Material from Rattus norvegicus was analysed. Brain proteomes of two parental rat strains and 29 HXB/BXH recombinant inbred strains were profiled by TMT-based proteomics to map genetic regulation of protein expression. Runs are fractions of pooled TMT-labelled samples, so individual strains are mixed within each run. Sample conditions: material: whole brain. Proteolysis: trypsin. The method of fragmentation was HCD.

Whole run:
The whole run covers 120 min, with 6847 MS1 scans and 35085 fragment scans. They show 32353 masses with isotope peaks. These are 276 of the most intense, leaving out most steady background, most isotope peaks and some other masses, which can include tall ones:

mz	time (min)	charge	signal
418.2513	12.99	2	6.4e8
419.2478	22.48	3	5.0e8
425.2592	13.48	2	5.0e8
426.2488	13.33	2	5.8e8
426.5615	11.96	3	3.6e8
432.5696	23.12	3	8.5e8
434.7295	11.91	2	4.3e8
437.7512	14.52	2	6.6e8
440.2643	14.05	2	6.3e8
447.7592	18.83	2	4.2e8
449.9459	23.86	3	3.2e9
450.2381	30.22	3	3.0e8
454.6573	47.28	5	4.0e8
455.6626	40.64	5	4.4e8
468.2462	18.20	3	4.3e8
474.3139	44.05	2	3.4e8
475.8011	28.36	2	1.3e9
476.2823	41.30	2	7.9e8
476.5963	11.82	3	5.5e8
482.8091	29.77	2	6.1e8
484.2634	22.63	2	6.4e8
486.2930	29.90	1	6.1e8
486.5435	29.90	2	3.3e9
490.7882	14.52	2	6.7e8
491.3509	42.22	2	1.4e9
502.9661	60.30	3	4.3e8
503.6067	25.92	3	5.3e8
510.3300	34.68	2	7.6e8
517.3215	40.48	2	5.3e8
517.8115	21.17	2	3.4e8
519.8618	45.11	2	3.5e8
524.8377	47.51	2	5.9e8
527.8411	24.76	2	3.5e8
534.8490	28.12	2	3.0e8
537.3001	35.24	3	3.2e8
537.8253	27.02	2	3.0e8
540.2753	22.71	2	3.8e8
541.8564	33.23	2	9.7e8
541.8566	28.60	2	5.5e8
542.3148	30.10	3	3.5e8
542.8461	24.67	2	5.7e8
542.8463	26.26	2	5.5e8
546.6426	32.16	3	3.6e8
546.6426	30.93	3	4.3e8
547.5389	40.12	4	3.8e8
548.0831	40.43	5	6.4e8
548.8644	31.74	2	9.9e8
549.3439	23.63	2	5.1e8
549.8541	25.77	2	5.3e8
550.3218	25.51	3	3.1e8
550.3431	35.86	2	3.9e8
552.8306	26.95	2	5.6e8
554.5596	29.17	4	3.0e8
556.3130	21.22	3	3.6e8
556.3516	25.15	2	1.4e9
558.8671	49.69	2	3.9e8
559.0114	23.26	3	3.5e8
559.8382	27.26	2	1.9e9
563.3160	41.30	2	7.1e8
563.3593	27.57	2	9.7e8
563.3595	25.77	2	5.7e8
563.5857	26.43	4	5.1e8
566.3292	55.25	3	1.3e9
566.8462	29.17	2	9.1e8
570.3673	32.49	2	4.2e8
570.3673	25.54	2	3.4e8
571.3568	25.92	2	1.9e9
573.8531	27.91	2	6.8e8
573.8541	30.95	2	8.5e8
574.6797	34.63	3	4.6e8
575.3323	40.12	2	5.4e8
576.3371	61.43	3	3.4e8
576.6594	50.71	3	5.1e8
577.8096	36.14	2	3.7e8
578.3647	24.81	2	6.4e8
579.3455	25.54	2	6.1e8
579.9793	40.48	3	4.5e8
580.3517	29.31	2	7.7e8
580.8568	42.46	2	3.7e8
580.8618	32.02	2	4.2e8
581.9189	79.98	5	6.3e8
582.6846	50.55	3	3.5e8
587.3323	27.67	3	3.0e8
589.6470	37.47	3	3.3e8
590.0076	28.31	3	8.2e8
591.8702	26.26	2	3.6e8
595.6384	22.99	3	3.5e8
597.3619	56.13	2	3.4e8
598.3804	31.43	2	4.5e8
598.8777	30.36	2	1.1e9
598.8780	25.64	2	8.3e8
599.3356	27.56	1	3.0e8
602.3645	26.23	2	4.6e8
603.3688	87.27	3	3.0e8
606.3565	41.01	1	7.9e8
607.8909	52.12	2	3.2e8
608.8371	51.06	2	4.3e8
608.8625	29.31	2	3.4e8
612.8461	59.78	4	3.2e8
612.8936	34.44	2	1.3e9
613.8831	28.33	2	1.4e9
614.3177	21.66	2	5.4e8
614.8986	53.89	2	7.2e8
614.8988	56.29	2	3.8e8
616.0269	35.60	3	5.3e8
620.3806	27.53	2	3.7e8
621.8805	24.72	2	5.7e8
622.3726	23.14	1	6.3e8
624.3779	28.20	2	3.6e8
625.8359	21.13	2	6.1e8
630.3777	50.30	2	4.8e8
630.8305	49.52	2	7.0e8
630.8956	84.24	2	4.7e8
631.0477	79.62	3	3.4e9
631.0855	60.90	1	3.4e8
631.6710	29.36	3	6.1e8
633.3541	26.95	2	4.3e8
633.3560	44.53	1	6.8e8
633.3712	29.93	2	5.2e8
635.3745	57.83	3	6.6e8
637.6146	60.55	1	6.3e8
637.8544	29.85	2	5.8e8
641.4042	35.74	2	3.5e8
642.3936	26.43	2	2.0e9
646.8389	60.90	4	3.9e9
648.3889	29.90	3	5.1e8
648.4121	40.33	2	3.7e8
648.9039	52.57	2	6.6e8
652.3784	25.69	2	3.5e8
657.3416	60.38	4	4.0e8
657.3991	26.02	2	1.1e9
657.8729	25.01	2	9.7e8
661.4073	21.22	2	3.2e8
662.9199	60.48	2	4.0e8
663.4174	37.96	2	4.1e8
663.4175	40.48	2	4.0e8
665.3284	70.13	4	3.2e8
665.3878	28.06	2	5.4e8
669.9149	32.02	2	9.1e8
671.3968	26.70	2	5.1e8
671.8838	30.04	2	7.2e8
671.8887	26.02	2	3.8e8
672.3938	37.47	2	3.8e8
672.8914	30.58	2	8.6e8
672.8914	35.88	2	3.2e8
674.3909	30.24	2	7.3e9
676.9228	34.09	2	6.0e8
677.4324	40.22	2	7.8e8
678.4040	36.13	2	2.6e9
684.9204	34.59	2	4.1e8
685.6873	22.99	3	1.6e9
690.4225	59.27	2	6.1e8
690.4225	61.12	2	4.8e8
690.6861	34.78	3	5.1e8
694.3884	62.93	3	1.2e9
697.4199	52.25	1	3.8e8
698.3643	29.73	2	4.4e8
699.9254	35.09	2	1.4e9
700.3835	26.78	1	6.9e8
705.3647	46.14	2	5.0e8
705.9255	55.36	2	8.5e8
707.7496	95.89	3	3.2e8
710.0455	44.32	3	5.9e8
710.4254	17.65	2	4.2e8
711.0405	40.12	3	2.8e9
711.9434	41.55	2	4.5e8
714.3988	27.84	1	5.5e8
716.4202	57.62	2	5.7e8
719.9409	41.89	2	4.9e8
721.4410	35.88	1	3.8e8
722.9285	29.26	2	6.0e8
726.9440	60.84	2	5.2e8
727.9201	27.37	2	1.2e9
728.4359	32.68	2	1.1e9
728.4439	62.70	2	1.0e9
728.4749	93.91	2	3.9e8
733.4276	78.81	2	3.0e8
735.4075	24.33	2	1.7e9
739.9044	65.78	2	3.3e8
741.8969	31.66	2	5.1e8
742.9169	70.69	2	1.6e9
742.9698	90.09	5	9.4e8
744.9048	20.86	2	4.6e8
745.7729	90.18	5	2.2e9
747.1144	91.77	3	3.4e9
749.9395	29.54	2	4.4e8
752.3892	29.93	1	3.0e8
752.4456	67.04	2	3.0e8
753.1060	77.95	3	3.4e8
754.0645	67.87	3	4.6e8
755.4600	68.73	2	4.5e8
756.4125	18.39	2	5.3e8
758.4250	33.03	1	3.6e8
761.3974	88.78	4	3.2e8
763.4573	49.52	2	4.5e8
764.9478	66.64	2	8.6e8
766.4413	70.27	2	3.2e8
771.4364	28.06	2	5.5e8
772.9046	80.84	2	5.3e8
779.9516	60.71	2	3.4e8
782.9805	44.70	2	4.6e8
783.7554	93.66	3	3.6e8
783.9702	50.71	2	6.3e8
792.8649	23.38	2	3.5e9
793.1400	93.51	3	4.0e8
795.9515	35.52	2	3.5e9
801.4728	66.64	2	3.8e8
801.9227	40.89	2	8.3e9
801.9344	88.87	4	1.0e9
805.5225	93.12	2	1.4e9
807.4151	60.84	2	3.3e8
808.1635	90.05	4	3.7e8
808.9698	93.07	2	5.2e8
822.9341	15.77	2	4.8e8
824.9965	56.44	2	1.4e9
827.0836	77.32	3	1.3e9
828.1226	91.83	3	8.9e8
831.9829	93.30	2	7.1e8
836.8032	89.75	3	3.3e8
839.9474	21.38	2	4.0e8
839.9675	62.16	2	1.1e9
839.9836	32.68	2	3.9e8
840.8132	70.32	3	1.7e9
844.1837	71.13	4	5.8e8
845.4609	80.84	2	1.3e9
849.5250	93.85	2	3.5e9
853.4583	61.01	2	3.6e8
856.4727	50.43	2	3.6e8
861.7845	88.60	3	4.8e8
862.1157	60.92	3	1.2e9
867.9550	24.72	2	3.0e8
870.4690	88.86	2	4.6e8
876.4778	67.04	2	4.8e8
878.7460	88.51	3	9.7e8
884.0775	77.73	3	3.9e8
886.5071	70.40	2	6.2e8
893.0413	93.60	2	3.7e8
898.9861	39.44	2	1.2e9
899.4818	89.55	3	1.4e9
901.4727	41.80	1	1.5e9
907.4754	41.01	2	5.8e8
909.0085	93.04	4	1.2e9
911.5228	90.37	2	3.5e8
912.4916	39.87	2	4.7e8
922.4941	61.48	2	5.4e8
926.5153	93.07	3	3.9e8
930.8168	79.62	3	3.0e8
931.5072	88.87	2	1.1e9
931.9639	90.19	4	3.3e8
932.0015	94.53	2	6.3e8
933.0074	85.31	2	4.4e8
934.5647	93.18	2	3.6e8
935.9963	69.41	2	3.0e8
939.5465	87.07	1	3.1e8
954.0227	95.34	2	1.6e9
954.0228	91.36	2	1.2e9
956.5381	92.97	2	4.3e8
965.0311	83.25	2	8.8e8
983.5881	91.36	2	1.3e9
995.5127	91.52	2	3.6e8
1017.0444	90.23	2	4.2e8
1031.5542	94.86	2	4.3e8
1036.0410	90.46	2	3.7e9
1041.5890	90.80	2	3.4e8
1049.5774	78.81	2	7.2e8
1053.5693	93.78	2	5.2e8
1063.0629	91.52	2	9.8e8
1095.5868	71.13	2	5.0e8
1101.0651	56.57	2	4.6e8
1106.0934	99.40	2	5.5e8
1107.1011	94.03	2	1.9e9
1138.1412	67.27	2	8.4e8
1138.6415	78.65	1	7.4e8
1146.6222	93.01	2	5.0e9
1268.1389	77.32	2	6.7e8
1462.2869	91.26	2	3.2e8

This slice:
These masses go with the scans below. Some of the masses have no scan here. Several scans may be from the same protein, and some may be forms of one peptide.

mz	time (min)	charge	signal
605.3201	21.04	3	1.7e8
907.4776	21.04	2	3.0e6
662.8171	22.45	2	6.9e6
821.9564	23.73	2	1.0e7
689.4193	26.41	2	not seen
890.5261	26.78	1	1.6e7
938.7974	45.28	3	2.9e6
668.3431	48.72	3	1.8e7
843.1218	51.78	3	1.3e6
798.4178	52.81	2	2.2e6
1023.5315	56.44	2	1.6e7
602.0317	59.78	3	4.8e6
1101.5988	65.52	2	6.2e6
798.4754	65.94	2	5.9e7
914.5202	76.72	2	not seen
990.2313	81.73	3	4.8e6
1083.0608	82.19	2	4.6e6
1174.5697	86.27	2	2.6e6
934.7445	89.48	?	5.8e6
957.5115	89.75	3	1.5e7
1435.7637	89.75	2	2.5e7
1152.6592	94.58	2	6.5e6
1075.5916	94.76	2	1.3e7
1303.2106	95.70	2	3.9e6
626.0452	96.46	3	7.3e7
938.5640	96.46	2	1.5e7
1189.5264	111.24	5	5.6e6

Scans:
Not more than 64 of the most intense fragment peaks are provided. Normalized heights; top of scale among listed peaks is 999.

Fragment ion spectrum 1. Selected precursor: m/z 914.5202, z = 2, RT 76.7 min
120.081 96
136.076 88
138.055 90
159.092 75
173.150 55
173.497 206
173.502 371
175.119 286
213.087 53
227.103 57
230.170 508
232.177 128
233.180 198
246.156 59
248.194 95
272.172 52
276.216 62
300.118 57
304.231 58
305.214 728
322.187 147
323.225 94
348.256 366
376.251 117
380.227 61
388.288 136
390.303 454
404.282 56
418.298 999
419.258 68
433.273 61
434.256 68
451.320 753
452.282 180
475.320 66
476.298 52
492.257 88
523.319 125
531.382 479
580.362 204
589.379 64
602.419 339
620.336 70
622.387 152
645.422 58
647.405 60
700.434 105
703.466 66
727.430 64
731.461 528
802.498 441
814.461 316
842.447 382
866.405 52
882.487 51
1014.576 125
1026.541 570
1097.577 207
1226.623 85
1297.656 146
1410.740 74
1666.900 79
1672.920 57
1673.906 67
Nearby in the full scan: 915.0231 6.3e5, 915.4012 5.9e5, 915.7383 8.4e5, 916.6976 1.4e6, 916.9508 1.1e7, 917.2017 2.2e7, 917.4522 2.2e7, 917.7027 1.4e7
Best hit: [TMTpro]-ILAEAPDSFEK[TMTpro] 99%
Peaks accounted for: 120.081 F immonium; 213.087 internal PD; 300.118 internal PDS; 305.214 whole tag; 390.303 a1; 418.298 b1; 451.320 y1; 531.382 b2; 580.362 y2; 602.419 b3; 703.466 a4; 727.430 y3; 731.461 b4; 802.498 b5; 814.461 y4; 1014.576 b7; 1026.541 y6; 1097.577 y7; 1226.623 y8; 1297.656 y9; 1410.740 y10

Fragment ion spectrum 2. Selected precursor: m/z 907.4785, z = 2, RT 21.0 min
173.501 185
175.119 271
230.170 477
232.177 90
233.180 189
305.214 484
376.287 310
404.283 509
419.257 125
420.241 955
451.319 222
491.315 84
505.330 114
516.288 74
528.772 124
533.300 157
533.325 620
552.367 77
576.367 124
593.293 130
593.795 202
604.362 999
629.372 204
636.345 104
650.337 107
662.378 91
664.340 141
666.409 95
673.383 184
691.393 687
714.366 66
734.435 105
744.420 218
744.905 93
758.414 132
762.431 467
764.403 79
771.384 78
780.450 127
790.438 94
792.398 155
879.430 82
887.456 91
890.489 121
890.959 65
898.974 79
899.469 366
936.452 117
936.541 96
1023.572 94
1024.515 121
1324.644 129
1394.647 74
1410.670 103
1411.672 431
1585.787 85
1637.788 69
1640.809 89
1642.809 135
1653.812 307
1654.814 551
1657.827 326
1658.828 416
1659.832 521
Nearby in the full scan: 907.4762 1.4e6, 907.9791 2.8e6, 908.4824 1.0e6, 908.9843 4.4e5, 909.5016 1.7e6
Best hit: [TMTpro]-VSGNQHEELQNVR 99%
Peaks accounted for: 175.119 y1; 305.214 whole tag; 376.287 a1; 404.283 b1; 491.315 b2; 516.288 y4; 528.772 b7^2; 593.293 b8^2; 629.372 y5; 662.378 b4; 758.414 y6; 790.438 b5; 887.456 y7; 1024.515 y8; 1410.670 y12

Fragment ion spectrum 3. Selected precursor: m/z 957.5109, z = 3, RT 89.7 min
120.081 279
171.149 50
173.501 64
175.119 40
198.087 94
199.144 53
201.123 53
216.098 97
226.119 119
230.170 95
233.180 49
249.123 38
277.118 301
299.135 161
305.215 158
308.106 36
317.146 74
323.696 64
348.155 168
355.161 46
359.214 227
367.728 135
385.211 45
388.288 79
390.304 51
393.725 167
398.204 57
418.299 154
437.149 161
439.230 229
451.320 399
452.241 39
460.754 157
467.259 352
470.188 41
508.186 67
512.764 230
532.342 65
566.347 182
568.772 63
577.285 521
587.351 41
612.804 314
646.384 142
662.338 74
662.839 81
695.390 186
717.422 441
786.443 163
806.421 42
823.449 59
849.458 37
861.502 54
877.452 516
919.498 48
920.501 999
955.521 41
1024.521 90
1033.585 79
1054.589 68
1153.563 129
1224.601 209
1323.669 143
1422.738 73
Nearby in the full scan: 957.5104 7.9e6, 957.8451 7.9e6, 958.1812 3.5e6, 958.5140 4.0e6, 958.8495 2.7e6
Best hit: [TMTpro]-INNAC[Carbamidomethyl]FEAVVVTNTIPQEDK[TMTpro] 99%
Peaks accounted for: 120.081 F immonium; 171.149 internal VV-28; 198.087 internal TN-18; 199.144 internal VV; 201.123 internal VT; 216.098 internal TN; 226.119 internal PQ; 249.123 internal FE-28; 277.118 internal FE; 299.135 internal TNT-18; 305.215 whole tag; 308.106 internal C[Carbamidomethyl]F; 317.146 internal TNT; 348.155 internal FEA; 355.161 internal PQE; 390.304 a1; 418.299 b1; 437.149 internal C[Carbamidomethyl]FE; 451.320 y1; 452.241 y5-17^2; 460.754 y5^2; 470.188 internal PQED; 508.186 internal AC[Carbamidomethyl]FE; 532.342 b2; 566.347 y2; 646.384 b3; 695.390 y3; 717.422 b4; 806.421 y4-17; 823.449 y4; 849.458 a5; 877.452 b5; 920.501 y5; 1024.521 b6; 1033.585 y6; 1153.563 b7; 1224.601 b8; 1323.669 b9; 1422.738 b10

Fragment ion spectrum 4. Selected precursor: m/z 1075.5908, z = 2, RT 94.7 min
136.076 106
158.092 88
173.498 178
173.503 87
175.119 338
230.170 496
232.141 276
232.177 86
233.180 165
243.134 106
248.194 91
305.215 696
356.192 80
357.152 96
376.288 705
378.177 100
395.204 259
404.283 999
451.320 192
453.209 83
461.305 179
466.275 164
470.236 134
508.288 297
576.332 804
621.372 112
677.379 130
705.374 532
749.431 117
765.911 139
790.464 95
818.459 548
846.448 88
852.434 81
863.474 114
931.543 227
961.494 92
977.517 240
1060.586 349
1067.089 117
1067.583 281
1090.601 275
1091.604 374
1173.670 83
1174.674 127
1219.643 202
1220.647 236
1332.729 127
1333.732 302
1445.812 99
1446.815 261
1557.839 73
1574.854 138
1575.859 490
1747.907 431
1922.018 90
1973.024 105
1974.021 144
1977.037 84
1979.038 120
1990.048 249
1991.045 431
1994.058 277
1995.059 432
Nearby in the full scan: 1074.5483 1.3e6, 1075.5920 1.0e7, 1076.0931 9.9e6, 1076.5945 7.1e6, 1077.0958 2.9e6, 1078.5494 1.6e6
Best hit: [TMTpro]-VGDELLEINNQILYGR 99%
Peaks accounted for: 136.076 Y immonium; 158.092 y1-17; 175.119 y1; 232.141 y2; 243.134 internal EL; 305.215 whole tag; 356.192 internal NQI; 357.152 internal NNQ; 376.288 a1; 378.177 y3-17; 395.204 y3; 404.283 b1; 461.305 b2; 470.236 internal INNQ; 508.288 y4; 576.332 b3; 621.372 y5; 677.379 a4; 705.374 b4; 749.431 y6; 790.464 a5; 818.459 b5; 846.448 y7-17; 863.474 y7; 931.543 b6; 977.517 y8; 1060.586 b7; 1067.089 prec-17^2; 1067.583 prec-17^2 M+1; 1090.601 y9; 1091.604 y9 M+1; 1173.670 b8; 1219.643 y10; 1220.647 y10 M+1; 1332.729 y11; 1445.812 y12; 1557.839 y13-17; 1574.854 y13

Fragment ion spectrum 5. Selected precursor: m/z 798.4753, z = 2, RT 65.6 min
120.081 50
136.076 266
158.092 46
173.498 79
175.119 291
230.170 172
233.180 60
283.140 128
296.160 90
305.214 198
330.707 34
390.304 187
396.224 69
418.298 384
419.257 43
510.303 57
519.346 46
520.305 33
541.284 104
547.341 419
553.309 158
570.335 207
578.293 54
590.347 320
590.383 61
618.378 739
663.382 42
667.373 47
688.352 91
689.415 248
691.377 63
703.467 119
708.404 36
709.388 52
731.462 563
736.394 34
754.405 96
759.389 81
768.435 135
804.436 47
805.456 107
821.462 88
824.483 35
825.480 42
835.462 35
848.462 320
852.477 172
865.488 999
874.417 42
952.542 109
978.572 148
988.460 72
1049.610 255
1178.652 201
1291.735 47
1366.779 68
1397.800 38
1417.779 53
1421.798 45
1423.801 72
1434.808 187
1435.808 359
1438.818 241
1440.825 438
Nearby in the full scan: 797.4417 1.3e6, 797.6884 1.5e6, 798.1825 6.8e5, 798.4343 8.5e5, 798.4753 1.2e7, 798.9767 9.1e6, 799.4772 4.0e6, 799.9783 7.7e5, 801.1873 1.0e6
Best hit: [TMTpro]-LEALPPTPGQLR 99%
Peaks accounted for: 158.092 y1-17; 175.119 y1; 283.140 internal PGQ; 296.160 internal PPT; 305.214 whole tag; 390.304 a1; 396.224 internal PGQL; 418.298 b1; 519.346 a2; 547.341 b2; 553.309 y5-17; 570.335 y5; 578.293 internal PPTPGQ; 590.383 a3; 618.378 b3; 703.467 a4; 731.462 b4; 768.435 y7; 848.462 y8-17; 865.488 y8; 978.572 y9; 1049.610 y10; 1178.652 y11

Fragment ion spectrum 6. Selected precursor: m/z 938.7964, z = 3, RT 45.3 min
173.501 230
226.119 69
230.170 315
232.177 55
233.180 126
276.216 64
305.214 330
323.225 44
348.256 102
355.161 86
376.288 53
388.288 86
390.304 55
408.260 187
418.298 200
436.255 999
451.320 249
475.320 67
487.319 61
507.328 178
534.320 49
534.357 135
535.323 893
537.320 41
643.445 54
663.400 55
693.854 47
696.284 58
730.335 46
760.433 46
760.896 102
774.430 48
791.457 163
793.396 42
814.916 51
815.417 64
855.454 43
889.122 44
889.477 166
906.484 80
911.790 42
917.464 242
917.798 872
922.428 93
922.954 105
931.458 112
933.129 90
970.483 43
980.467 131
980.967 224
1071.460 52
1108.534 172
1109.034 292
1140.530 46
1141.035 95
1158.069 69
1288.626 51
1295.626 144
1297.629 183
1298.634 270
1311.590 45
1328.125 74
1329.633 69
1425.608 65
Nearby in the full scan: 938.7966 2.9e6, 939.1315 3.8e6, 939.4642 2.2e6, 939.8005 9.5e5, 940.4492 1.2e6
Best hit: [TMTpro]-MVPQEPEDRLETDDQEM[Oxidation]K[TMTpro] 99%
Peaks accounted for: 305.214 whole tag; 355.161 internal PQE; 408.260 a1; 436.255 b1; 451.320 y1; 507.328 a2; 534.357 y2-64; 535.323 b2; 663.400 y3-64; 693.854 b9^2; 696.284 internal PQEPED; 760.433 b4; 791.457 y4-64; 814.916 b11^2; 815.417 b11^2 M+1; 855.454 y4; 889.477 b5; 906.484 y5-64; 917.464 prec-64^3; 922.954 b13^2; 933.129 prec-17^3; 970.483 y5; 980.467 b14^2; 980.967 b14^2 M+1; 1108.534 y16-64^2; 1109.034 y16-64^2 M+1; 1140.530 y16^2; 1141.035 y16^2 M+1

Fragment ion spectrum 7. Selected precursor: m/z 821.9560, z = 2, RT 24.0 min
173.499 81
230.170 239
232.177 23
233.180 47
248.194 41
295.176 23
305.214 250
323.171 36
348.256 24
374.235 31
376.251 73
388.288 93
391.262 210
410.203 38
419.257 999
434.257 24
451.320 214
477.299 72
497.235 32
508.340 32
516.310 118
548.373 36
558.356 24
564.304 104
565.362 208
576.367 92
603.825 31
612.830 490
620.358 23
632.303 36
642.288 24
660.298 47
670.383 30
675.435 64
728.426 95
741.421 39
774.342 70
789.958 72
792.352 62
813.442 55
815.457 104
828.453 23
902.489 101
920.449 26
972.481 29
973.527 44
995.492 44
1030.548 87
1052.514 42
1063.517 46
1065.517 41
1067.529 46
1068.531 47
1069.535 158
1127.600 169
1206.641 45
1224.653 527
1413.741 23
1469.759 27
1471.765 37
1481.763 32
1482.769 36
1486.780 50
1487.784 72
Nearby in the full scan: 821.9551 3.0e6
Best hit: [TMTpro]-NPPGASSYNK[TMTpro] 99%
Peaks accounted for: 305.214 whole tag; 323.171 internal PPGA; 391.262 a1; 410.203 internal PPGAS; 419.257 b1; 451.320 y1; 497.235 internal PPGASS; 516.310 b2; 564.304 y8^2; 565.362 y2; 603.825 y9-18^2; 612.830 y9^2; 670.383 b4; 728.426 y3; 741.421 b5; 813.442 prec-17^2; 815.457 y4; 828.453 b6; 902.489 y5; 973.527 y6; 1030.548 y7; 1127.600 y8; 1206.641 y9-18; 1224.653 y9

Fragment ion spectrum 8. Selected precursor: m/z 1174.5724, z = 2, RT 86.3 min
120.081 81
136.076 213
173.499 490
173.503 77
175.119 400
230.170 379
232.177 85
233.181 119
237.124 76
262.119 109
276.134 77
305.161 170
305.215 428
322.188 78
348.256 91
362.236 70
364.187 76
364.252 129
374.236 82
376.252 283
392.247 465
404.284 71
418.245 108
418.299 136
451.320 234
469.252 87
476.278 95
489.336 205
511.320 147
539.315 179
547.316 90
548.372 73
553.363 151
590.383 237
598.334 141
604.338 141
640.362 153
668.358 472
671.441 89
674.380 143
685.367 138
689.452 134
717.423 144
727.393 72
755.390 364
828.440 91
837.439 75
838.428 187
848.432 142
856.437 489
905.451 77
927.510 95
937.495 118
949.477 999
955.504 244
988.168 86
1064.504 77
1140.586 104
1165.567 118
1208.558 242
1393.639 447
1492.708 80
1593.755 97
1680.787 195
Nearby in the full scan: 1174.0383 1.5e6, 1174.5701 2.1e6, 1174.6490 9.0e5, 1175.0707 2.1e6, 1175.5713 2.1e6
Best hit: [TMTpro]-SFESTVGQGSDTYSYIFR 99%
Peaks accounted for: 120.081 F immonium; 136.076 Y immonium; 175.119 y1; 305.161 y2-17; 305.215 whole tag; 322.188 y2; 364.187 internal SYI; 364.252 a1; 392.247 b1; 418.245 y3-17; 511.320 a2; 539.315 b2; 598.334 y4; 640.362 a3; 668.358 b3; 685.367 y5; 727.393 a4; 755.390 b4; 828.440 a5; 838.428 b5-18; 848.432 y6; 856.437 b5; 927.510 a6; 937.495 b6-18; 949.477 y7; 955.504 b6; 1064.504 y8; 1140.586 b8; 1165.567 prec-18^2; 1208.558 y10; 1393.639 y12; 1492.708 y13; 1593.755 y14; 1680.787 y15

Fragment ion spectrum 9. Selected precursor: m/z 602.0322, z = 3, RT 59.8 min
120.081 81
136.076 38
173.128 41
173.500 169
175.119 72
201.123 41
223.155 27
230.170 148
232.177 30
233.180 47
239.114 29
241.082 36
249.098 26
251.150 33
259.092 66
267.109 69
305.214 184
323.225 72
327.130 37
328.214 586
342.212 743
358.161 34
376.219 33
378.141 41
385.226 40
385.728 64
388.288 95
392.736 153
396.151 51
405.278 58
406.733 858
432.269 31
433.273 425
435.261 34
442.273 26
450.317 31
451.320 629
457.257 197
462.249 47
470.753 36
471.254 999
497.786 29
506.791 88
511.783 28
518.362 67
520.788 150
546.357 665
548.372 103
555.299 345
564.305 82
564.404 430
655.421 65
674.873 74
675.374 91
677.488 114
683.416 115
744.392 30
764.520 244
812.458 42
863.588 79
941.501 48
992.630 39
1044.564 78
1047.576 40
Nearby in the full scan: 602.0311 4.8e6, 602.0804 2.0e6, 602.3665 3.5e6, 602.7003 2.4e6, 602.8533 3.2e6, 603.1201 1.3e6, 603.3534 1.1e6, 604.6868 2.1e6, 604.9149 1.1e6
Best hit: [TMTpro]-QLHEEVSLLK[TMTpro] 99%
Peaks accounted for: 173.128 internal SL-28; 201.123 internal SL; 223.155 internal LH-28; 239.114 internal HE-28; 241.082 internal EE-18; 249.098 internal HE-18; 251.150 internal LH; 259.092 internal EE; 267.109 internal HE; 305.214 whole tag; 342.212 b3^2; 358.161 internal EEV; 378.141 internal HEE-18; 396.151 internal HEE; 405.278 a1; 406.733 b4^2; 433.273 b1; 451.320 y1; 462.249 b5-18^2; 471.254 b5^2; 511.783 b6-18^2; 518.362 a2; 520.788 b6^2; 546.357 b2; 555.299 b7-18^2; 564.305 b7^2; 564.404 y2; 655.421 a3; 677.488 y3; 683.416 b3; 764.520 y4; 812.458 b4; 863.588 y5; 941.501 b5; 992.630 y6

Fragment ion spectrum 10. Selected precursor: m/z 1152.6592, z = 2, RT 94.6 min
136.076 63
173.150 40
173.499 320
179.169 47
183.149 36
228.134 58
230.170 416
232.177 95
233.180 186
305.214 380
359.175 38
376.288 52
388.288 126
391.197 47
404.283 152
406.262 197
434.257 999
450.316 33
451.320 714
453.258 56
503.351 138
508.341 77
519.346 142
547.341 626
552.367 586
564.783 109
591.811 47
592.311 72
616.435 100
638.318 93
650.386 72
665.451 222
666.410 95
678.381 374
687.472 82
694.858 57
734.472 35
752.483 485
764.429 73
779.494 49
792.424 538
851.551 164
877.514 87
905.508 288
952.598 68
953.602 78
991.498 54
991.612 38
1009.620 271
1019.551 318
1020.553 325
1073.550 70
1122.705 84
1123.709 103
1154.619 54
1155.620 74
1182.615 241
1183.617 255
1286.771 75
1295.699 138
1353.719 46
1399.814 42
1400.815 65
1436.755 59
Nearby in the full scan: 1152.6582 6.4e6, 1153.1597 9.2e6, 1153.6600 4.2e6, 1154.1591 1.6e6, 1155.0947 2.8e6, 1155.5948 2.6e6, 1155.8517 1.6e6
Best hit: [TMTpro]-ELMNLNYLGTVSLTK[TMTpro] 99%
Peaks accounted for: 136.076 Y immonium; 228.134 internal NL; 305.214 whole tag; 359.175 internal LMN; 391.197 internal LNY; 406.262 a1; 434.257 b1; 451.320 y1; 519.346 a2; 547.341 b2; 552.367 y2; 650.386 a3; 665.451 y3; 678.381 b3; 734.472 y4-18; 752.483 y4; 764.429 a4; 792.424 b4; 851.551 y5; 877.514 a5; 905.508 b5; 952.598 y6; 953.602 y6 M+1; 991.612 y7-18; 1009.620 y7; 1019.551 b6; 1020.553 b6 M+1; 1122.705 y8; 1123.709 y8 M+1; 1154.619 a7; 1155.620 a7 M+1; 1182.615 b7; 1183.617 b7 M+1; 1295.699 b8; 1399.814 y10; 1400.815 y10 M+1

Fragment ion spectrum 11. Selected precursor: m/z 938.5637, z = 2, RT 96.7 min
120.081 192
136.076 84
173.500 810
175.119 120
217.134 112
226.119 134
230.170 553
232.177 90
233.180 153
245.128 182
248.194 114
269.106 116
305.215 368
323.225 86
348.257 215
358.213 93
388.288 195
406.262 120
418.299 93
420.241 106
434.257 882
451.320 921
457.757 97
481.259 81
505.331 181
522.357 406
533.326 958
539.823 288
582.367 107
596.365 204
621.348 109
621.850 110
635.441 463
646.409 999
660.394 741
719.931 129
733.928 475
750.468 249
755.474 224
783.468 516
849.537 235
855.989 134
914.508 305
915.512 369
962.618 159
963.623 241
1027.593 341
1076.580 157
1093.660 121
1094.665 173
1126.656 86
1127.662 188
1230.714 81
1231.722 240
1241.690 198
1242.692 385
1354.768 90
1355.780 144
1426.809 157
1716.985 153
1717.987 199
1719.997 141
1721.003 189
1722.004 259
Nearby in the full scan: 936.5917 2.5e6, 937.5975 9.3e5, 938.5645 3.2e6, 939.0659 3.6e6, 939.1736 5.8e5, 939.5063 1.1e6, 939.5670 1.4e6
Best hit: [TMTpro]-EVLHMLVDLAK[TMTpro] 99%
Peaks accounted for: 269.106 internal HM; 305.215 whole tag; 406.262 a1; 434.257 b1; 451.320 y1; 457.757 b5^2; 481.259 internal VLHM; 505.331 a2; 522.357 y2; 533.326 b2; 621.348 b8^2; 621.850 b8^2 M+1; 635.441 y3; 646.409 b3; 750.468 y4; 755.474 a4; 783.468 b4; 849.537 y5; 914.508 b5; 962.618 y6; 1027.593 b6; 1093.660 y7; 1126.656 b7; 1230.714 y8; 1241.690 b8; 1354.768 b9; 1355.780 b9 M+1

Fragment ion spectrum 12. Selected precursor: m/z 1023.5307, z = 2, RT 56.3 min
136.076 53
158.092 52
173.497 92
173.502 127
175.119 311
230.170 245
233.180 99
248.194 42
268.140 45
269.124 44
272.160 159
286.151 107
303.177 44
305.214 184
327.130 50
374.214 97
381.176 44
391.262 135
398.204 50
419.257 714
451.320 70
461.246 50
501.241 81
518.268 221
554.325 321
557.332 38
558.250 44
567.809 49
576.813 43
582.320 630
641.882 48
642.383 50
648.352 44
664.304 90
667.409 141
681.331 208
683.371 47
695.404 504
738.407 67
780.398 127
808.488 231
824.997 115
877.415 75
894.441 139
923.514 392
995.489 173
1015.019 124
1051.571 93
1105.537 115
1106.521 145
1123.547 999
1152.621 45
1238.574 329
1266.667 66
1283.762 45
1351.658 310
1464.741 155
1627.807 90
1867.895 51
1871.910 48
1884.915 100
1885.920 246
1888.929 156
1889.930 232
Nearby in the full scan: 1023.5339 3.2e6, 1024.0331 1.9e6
Best hit: [TMTpro]-NYILDQTNVYGSAQR 99%
Peaks accounted for: 136.076 Y immonium; 158.092 y1-17; 175.119 y1; 286.151 y2-17; 303.177 y2; 305.214 whole tag; 374.214 y3; 391.262 a1; 419.257 b1; 461.246 y4; 501.241 y5-17; 518.268 y5; 554.325 a2; 582.320 b2; 664.304 y6-17; 667.409 a3; 681.331 y6; 695.404 b3; 780.398 y7; 808.488 b4; 877.415 y8-17; 894.441 y8; 923.514 b5; 995.489 y9; 1015.019 prec-17^2; 1051.571 b6; 1105.537 y10-18; 1106.521 y10-17; 1123.547 y10; 1152.621 b7; 1238.574 y11; 1266.667 b8; 1351.658 y12; 1464.741 y13; 1627.807 y14

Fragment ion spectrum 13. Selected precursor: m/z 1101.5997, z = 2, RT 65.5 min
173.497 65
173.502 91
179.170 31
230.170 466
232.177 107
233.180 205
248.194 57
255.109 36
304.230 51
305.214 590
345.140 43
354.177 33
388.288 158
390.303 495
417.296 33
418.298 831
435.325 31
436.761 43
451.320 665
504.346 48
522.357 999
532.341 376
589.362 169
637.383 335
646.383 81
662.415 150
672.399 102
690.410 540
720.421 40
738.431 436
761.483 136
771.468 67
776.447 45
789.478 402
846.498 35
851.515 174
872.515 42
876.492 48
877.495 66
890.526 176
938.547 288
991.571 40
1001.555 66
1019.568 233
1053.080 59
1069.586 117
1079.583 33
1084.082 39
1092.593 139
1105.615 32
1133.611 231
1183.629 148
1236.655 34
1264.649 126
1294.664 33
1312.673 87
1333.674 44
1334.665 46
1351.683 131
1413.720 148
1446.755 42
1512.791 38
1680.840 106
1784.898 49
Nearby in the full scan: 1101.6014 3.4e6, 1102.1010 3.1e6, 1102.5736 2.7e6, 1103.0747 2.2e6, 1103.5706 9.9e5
Best hit: [TMTpro]-INGTVTENMSLTDAK[TMTpro] 99%
Peaks accounted for: 305.214 whole tag; 345.140 internal TEN; 390.303 a1; 418.298 b1; 451.320 y1; 504.346 a2; 522.357 y2; 532.341 b2; 589.362 b3; 637.383 y3; 662.415 a4; 672.399 b4-18; 690.410 b4; 720.421 y4-18; 738.431 y4; 761.483 a5; 771.468 b5-18; 789.478 b5; 851.515 y5; 872.515 b6-18; 890.526 b6; 938.547 y6; 991.571 a7; 1001.555 b7-18; 1019.568 b7; 1069.586 y7; 1092.593 prec-18^2; 1105.615 a8; 1133.611 b8; 1183.629 y8; 1236.655 a9; 1264.649 b9; 1294.664 y9-18; 1312.673 y9; 1333.674 b10-18; 1334.665 b10-17; 1351.683 b10; 1413.720 y10; 1446.755 b11-18; 1512.791 y11; 1680.840 b13; 1784.898 y14

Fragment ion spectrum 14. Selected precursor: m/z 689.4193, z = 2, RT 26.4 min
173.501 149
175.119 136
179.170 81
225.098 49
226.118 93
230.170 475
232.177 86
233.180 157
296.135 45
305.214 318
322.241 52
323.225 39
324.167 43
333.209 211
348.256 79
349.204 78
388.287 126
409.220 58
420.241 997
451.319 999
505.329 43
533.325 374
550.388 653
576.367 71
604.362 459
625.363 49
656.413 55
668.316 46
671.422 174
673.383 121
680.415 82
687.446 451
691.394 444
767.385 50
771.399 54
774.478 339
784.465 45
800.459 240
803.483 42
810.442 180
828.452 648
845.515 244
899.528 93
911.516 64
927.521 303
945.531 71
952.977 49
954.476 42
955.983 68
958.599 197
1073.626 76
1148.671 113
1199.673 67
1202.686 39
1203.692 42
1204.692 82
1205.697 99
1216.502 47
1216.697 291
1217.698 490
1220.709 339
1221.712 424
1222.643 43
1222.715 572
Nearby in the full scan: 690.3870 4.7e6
Best hit: [TMTpro]-DIASHVK[TMTpro] 99%
Peaks accounted for: 225.098 internal SH; 296.135 internal ASH; 305.214 whole tag; 324.167 internal SHV; 409.220 internal IASH; 420.241 b1; 451.319 y1; 505.329 a2; 533.325 b2; 550.388 y2; 576.367 a3; 604.362 b3; 673.383 b4-18; 680.415 prec-18^2; 687.446 y3; 691.394 b4; 774.478 y4; 800.459 a5; 810.442 b5-18; 828.452 b5; 845.515 y5; 899.528 a6; 927.521 b6; 958.599 y6

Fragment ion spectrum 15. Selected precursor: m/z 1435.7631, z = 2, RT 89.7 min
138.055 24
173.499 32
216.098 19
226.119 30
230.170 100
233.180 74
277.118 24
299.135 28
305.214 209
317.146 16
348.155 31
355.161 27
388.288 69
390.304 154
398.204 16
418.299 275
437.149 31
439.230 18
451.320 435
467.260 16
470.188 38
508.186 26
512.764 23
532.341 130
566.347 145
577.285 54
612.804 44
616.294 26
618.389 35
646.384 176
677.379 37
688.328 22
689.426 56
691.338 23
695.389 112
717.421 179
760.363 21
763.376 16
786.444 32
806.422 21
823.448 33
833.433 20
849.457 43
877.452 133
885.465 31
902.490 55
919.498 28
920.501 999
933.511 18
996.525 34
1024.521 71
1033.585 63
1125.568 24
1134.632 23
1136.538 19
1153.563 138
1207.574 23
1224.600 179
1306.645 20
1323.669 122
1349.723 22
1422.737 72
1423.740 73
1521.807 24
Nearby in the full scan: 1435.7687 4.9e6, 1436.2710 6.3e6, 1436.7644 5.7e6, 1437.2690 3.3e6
The same neutral mass as scan 3, at another charge and at about the same time. Shared peaks include that scan's b9, b10, y1, y2, y3, y4, y5 and y6.
Best hit: [TMTpro]-INNAC[Carbamidomethyl]FEAVVVTNTIPQEDK[TMTpro] 99%
Peaks accounted for: 216.098 internal TN; 226.119 internal PQ; 277.118 internal FE; 299.135 internal TNT-18; 305.214 whole tag; 317.146 internal TNT; 348.155 internal FEA; 355.161 internal PQE; 390.304 a1; 418.299 b1; 437.149 internal C[Carbamidomethyl]FE; 451.320 y1; 470.188 internal PQED; 508.186 internal AC[Carbamidomethyl]FE; 532.341 b2; 566.347 y2; 618.389 a3; 646.384 b3; 677.379 y3-18; 689.426 a4; 695.389 y3; 717.421 b4; 806.422 y4-17; 823.448 y4; 849.457 a5; 877.452 b5; 902.490 y5-18; 920.501 y5; 996.525 a6; 1024.521 b6; 1033.585 y6; 1125.568 a7; 1134.632 y7; 1136.538 b7-17; 1153.563 b7; 1207.574 b8-17; 1224.600 b8; 1306.645 b9-17; 1323.669 b9; 1349.723 y9; 1422.737 b10; 1423.740 b10 M+1; 1521.807 b11

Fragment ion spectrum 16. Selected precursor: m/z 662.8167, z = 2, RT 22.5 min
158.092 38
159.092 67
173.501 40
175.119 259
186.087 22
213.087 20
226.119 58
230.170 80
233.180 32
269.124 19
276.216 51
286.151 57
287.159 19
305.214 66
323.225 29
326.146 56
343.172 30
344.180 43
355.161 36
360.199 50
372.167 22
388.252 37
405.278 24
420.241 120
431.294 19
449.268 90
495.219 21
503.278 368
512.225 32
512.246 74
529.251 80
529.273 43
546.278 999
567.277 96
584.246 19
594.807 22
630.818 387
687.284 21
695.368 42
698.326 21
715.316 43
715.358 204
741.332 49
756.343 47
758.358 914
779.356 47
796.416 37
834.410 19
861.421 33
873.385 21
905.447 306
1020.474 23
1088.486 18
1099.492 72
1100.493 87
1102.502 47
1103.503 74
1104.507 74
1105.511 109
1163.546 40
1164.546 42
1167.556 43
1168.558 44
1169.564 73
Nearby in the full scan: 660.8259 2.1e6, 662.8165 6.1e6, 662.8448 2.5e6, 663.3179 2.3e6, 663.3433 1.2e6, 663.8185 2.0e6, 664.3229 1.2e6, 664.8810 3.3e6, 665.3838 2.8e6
Best hit: [TMTpro]-M[Oxidation]DPDWGQR 98%
Peaks accounted for: 158.092 y1-17; 159.092 W immonium; 175.119 y1; 186.087 internal GQ; 213.087 internal DP; 286.151 y2-17; 305.214 whole tag; 343.172 y3-17; 360.199 y3; 372.167 internal WGQ; 503.278 b2-64; 529.251 y4-17; 546.278 y4; 567.277 b2; 584.246 internal PDWGQ; 630.818 prec-64^2; 715.358 b4-64; 741.332 y6-17; 758.358 y6; 779.356 b4; 873.385 y7

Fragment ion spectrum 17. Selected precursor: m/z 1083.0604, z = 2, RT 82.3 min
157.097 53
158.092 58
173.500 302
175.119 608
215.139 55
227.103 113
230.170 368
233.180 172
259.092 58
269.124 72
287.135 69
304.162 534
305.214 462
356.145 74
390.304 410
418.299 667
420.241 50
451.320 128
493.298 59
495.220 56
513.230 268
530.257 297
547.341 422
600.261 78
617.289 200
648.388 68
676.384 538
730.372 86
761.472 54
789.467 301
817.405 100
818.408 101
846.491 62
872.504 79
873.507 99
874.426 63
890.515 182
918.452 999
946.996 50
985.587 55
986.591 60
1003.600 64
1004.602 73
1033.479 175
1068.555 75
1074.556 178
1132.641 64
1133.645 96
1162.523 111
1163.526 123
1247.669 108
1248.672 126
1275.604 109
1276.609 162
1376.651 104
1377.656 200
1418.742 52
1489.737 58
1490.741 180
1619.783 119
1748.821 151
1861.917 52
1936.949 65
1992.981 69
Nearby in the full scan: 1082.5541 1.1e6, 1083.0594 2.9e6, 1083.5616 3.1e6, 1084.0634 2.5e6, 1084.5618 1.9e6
Best hit: [TMTpro]-LEELTLEDTSISPEER 99%
Peaks accounted for: 158.092 y1-17; 175.119 y1; 215.139 internal LT; 227.103 internal PE; 259.092 internal EE; 287.135 y2-17; 304.162 y2; 305.214 whole tag; 356.145 internal PEE; 390.304 a1; 418.299 b1; 513.230 y4-17; 530.257 y4; 547.341 b2; 600.261 y5-17; 617.289 y5; 648.388 a3; 676.384 b3; 730.372 y6; 761.472 a4; 789.467 b4; 817.405 y7; 818.408 y7 M+1; 872.504 b5-18; 890.515 b5; 918.452 y8; 985.587 b6-18; 986.591 b6-18 M+1; 1003.600 b6; 1004.602 b6 M+1; 1033.479 y9; 1074.556 prec-17^2; 1132.641 b7; 1162.523 y10; 1163.526 y10 M+1; 1247.669 b8; 1248.672 b8 M+1; 1275.604 y11; 1276.609 y11 M+1; 1376.651 y12; 1489.737 y13

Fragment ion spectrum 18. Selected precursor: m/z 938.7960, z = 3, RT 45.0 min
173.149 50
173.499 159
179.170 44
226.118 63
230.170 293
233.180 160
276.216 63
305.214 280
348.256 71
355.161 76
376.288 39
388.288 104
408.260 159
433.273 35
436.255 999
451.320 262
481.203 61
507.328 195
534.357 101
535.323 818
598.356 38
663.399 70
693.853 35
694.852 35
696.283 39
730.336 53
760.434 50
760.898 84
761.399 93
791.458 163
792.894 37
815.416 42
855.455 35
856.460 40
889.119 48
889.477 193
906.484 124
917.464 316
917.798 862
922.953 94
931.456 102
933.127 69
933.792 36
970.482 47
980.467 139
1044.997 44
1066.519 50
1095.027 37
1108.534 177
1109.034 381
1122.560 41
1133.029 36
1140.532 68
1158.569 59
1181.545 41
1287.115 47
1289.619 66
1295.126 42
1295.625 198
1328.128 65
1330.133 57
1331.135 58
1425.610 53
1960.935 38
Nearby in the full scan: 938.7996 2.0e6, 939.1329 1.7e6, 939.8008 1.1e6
Same precursor as scan 6 and at about the same time. Shared peaks include that scan's b5, b9^2, b13^2, b14^2, y1, y4, y5 and y16^2.
Best hit: [TMTpro]-MVPQEPEDRLETDDQEM[Oxidation]K[TMTpro] 99%
Peaks accounted for: 226.118 internal PQ; 305.214 whole tag; 355.161 internal PQE; 408.260 a1; 436.255 b1; 451.320 y1; 507.328 a2; 534.357 y2-64; 535.323 b2; 598.356 y2; 663.399 y3-64; 693.853 b9^2; 696.283 internal PQEPED; 760.434 b4; 760.898 y10-64^2; 761.399 y10-64^2 M+1; 791.458 y4-64; 792.894 y10^2; 855.455 y4; 889.477 b5; 906.484 y5-64; 917.464 prec-64^3; 917.798 prec-64^3 M+1; 922.953 b13^2; 933.127 prec-17^3; 970.482 y5; 980.467 b14^2; 1108.534 y16-64^2; 1109.034 y16-64^2 M+1; 1122.560 y7-64; 1140.532 y16^2; 1181.545 y17-17^2

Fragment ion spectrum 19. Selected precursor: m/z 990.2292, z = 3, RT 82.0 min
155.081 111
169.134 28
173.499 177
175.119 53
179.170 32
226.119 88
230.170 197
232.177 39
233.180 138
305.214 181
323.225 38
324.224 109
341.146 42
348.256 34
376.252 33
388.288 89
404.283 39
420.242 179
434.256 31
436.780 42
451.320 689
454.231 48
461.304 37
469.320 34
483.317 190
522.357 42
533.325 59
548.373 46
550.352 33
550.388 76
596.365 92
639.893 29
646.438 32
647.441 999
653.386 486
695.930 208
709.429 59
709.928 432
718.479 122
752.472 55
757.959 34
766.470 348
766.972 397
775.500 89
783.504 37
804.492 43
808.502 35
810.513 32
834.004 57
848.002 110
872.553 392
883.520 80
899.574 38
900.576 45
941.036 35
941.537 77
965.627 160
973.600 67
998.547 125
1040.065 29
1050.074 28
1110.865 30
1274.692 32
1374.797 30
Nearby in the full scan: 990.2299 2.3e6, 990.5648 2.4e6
Best hit: [TMTpro]-DLK[TMTpro]PENILYADDTPGAPVK[TMTpro] 99%
Peaks accounted for: 155.081 internal PG; 226.119 internal PGA; 305.214 whole tag; 324.224 y3^2; 341.146 internal PEN; 420.242 b1; 436.780 y6^2; 451.320 y1; 454.231 internal PENI; 483.317 b3^2; 533.325 b2; 550.388 y2; 596.365 b5^2; 647.441 y3; 653.386 b6^2; 709.928 b7^2; 718.479 y4; 757.959 b8-17^2; 766.470 b8^2; 766.972 b8^2 M+1; 775.500 y5; 848.002 b9^2; 872.553 y6; 883.520 b10^2; 941.036 b11^2; 941.537 b11^2 M+1; 965.627 b3; 973.600 y7; 998.547 b12^2; 1040.065 b13-18^2; 1274.692 y10

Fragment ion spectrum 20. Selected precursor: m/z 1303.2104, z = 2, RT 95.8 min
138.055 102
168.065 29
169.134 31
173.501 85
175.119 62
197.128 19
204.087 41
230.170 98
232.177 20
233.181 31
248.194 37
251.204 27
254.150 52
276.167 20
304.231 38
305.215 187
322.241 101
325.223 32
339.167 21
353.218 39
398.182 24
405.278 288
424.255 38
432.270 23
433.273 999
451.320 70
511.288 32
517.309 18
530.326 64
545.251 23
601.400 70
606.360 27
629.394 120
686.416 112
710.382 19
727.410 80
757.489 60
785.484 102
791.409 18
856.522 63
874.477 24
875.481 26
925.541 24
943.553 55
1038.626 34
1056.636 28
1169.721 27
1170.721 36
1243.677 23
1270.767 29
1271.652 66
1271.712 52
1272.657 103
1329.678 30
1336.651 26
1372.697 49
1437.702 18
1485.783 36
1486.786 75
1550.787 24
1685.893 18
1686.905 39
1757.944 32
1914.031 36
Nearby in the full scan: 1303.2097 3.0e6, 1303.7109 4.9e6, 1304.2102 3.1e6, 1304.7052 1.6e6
Best hit: [TMTpro]-QPVGVASIITPWNFPSAM[Oxidation]ITR 99%
Peaks accounted for: 169.134 internal PV-28; 175.119 y1; 197.128 internal PV; 254.150 internal PVG; 276.167 y2; 305.215 whole tag; 353.218 internal PVGV; 398.182 internal PWN; 405.278 a1; 424.255 internal PVGVA; 433.273 b1; 511.288 internal PVGVAS; 530.326 b2; 545.251 internal PWNF; 601.400 a3; 629.394 b3; 686.416 b4; 727.410 y7-64; 757.489 a5; 785.484 b5; 791.409 y7; 856.522 b6; 874.477 y8-64; 875.481 y8-64 M+1; 925.541 b7-18; 943.553 b7; 1038.626 b8-18; 1056.636 b8; 1169.721 b9; 1170.721 b9 M+1; 1270.767 b10; 1271.652 y11-64; 1372.697 y12-64; 1485.783 y13-64; 1685.893 y15-64

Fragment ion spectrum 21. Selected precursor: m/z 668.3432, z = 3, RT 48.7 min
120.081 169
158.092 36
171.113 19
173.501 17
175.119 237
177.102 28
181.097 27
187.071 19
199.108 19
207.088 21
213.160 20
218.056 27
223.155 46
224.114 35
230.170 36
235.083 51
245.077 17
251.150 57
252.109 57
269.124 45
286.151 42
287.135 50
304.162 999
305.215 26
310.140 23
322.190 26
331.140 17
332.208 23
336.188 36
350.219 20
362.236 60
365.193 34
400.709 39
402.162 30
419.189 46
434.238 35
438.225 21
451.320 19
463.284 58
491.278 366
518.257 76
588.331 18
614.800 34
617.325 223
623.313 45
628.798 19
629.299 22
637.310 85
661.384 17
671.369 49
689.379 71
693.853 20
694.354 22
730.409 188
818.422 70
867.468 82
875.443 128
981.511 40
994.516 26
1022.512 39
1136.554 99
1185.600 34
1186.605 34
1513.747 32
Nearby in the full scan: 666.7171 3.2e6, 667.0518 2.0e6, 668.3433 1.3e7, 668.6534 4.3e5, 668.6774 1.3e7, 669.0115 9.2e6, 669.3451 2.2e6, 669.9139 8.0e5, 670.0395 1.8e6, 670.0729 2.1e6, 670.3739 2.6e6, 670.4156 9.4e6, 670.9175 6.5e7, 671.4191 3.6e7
Best hit: [TMTpro]-GEPTEGFNHLVVDER 99%
Peaks accounted for: 120.081 F immonium; 158.092 y1-17; 171.113 internal PT-28; 175.119 y1; 181.097 internal PT-18; 187.071 internal EG; 199.108 internal PT; 213.160 internal LV; 223.155 internal HL-28; 224.114 internal NH-28; 245.077 internal DE; 251.150 internal HL; 252.109 internal NH; 286.151 y2-18; 287.135 y2-17; 304.162 y2; 305.215 whole tag; 350.219 internal HLV; 362.236 b1; 365.193 internal NHL; 402.162 y3-17; 419.189 y3; 434.238 y7^2; 463.284 a2; 491.278 b2; 518.257 y4; 588.331 b3; 617.325 y5; 628.798 b9-17^2; 629.299 b9-17^2 M+1; 637.310 b9^2; 661.384 a4; 671.369 b4-18; 689.379 b4; 693.853 b10^2; 694.354 b10^2 M+1; 730.409 y6; 818.422 b5; 867.468 y7; 875.443 b6; 981.511 y8; 994.516 a7; 1022.512 b7; 1136.554 b8; 1185.600 y10; 1186.605 y10 M+1

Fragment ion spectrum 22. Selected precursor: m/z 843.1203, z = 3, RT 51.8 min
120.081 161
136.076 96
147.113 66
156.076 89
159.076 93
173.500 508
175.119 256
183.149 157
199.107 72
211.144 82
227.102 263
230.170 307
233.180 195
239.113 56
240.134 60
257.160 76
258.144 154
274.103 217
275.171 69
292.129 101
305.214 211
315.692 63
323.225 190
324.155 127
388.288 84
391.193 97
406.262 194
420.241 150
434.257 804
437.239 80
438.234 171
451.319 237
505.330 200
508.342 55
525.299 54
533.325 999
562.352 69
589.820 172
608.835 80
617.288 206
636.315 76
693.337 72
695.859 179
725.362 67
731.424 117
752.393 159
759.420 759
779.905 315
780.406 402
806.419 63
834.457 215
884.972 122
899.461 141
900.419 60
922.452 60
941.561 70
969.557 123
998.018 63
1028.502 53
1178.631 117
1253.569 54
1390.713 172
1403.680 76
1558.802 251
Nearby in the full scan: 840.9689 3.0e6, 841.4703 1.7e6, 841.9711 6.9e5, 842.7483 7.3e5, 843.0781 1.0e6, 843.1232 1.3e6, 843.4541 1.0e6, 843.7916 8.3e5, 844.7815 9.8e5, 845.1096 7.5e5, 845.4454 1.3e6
Best hit: [TMTpro]-EVPEPLPAPDEK[TMTpro]PETDR 99%
Peaks accounted for: 175.119 y1; 183.149 internal PL-28; 199.107 internal PE-28; 211.144 internal PL; 227.102 internal PE; 305.214 whole tag; 324.155 internal PEP; 391.193 y3; 406.262 a1; 434.257 b1; 437.239 internal PEPL; 505.330 a2; 525.299 y6^2; 533.325 b2; 562.352 internal EK[TMTpro]; 589.820 y7^2; 617.288 y5; 695.859 y9^2; 731.424 a4; 759.420 b4; 779.905 y11^2; 780.406 y11^2 M+1; 884.972 y13^2; 941.561 a6; 969.557 b6; 998.018 y15^2; 1178.631 y7; 1390.713 y9; 1558.802 y11

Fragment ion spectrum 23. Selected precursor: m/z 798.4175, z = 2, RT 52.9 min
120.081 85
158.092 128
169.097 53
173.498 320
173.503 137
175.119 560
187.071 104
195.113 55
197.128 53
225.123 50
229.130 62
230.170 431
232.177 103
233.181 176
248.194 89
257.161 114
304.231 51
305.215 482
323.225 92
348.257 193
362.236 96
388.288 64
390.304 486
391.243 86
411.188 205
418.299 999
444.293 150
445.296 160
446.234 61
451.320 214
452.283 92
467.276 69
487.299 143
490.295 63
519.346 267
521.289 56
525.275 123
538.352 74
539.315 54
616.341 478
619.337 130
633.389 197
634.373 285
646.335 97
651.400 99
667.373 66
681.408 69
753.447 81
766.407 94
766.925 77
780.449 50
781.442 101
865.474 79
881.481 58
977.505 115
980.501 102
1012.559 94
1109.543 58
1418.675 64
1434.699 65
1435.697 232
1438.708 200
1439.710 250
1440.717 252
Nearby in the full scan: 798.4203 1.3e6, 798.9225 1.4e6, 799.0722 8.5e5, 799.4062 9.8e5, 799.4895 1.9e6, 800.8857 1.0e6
Best hit: [TMTpro]-GQEFVDEIQAR 99%
Peaks accounted for: 120.081 F immonium; 158.092 y1-17; 175.119 y1; 229.130 y2-17; 305.215 whole tag; 362.236 b1; 487.299 y4; 490.295 b2; 616.341 y5; 619.337 b3; 766.407 b4; 865.474 b5; 977.505 y8; 980.501 b6; 1109.543 b7

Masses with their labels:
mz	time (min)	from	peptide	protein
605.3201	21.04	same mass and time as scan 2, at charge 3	[TMTpro]-VSGNQHEELQNVR	Atl1
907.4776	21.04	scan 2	[TMTpro]-VSGNQHEELQNVR	Atl1
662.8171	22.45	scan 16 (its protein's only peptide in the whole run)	[TMTpro]-M[Oxidation]DPDWGQR	C2cd2l (rests on one peptide)
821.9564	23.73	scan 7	[TMTpro]-NPPGASSYNK[TMTpro]	Hnrnpul1
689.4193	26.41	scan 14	[TMTpro]-DIASHVK[TMTpro]	Plxna4
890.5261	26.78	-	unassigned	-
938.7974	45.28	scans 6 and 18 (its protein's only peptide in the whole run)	[TMTpro]-MVPQEPEDRLETDDQEM[Oxidation]K[TMTpro]	Camk4 (rests on one peptide)
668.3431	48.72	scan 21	[TMTpro]-GEPTEGFNHLVVDER	Plxna4
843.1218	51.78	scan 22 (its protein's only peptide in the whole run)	[TMTpro]-EVPEPLPAPDEK[TMTpro]PETDR	Setd1a (rests on one peptide)
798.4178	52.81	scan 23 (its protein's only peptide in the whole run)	[TMTpro]-GQEFVDEIQAR	Birc2 (rests on one peptide)
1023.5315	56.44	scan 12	[TMTpro]-NYILDQTNVYGSAQR	Hnrnpul1
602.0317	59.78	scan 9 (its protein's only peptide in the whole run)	[TMTpro]-QLHEEVSLLK[TMTpro]	Ccdc149 (rests on one peptide)
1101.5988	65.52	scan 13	[TMTpro]-INGTVTENMSLTDAK[TMTpro]	Tjp1
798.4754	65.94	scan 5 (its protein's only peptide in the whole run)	[TMTpro]-LEALPPTPGQLR	Tmem65 (rests on one peptide)
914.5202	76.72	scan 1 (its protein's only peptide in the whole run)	[TMTpro]-ILAEAPDSFEK[TMTpro]	Nup88 (rests on one peptide)
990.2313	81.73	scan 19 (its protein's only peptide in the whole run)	[TMTpro]-DLK[TMTpro]PENILYADDTPGAPVK[TMTpro]	Rps6ka4 (rests on one peptide)
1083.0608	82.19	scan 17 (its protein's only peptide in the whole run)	[TMTpro]-LEELTLEDTSISPEER	Naa25 (rests on one peptide)
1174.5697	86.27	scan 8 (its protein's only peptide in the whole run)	[TMTpro]-SFESTVGQGSDTYSYIFR	M6pr (rests on one peptide)
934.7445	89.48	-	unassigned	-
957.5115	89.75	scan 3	[TMTpro]-INNAC[Carbamidomethyl]FEAVVVTNTIPQEDK[TMTpro]	Prps1
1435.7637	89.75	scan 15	[TMTpro]-INNAC[Carbamidomethyl]FEAVVVTNTIPQEDK[TMTpro]	Prps1
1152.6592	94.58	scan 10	[TMTpro]-ELMNLNYLGTVSLTK[TMTpro]	Dhrs7
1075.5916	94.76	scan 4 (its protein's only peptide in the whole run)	[TMTpro]-VGDELLEINNQILYGR	Patj (rests on one peptide)
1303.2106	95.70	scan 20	[TMTpro]-QPVGVASIITPWNFPSAM[Oxidation]ITR	Aldh5a1
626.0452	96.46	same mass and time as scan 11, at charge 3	[TMTpro]-EVLHMLVDLAK[TMTpro]	Gpi
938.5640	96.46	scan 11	[TMTpro]-EVLHMLVDLAK[TMTpro]	Gpi
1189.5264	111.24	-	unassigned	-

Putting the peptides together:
- Scans 7 and 12: 2 peptides of Heterogeneous nuclear ribonucleoprotein U-like 1 (Hnrnpul1, D4A962). These scans cover residues 503-517 and 726-735 of its 860 residues.
- Scans 14 and 21: 2 peptides of Plexin-A4 (Plxna4, D3ZES7). These scans cover residues 44-58 and 888-894 of its 1893 residues.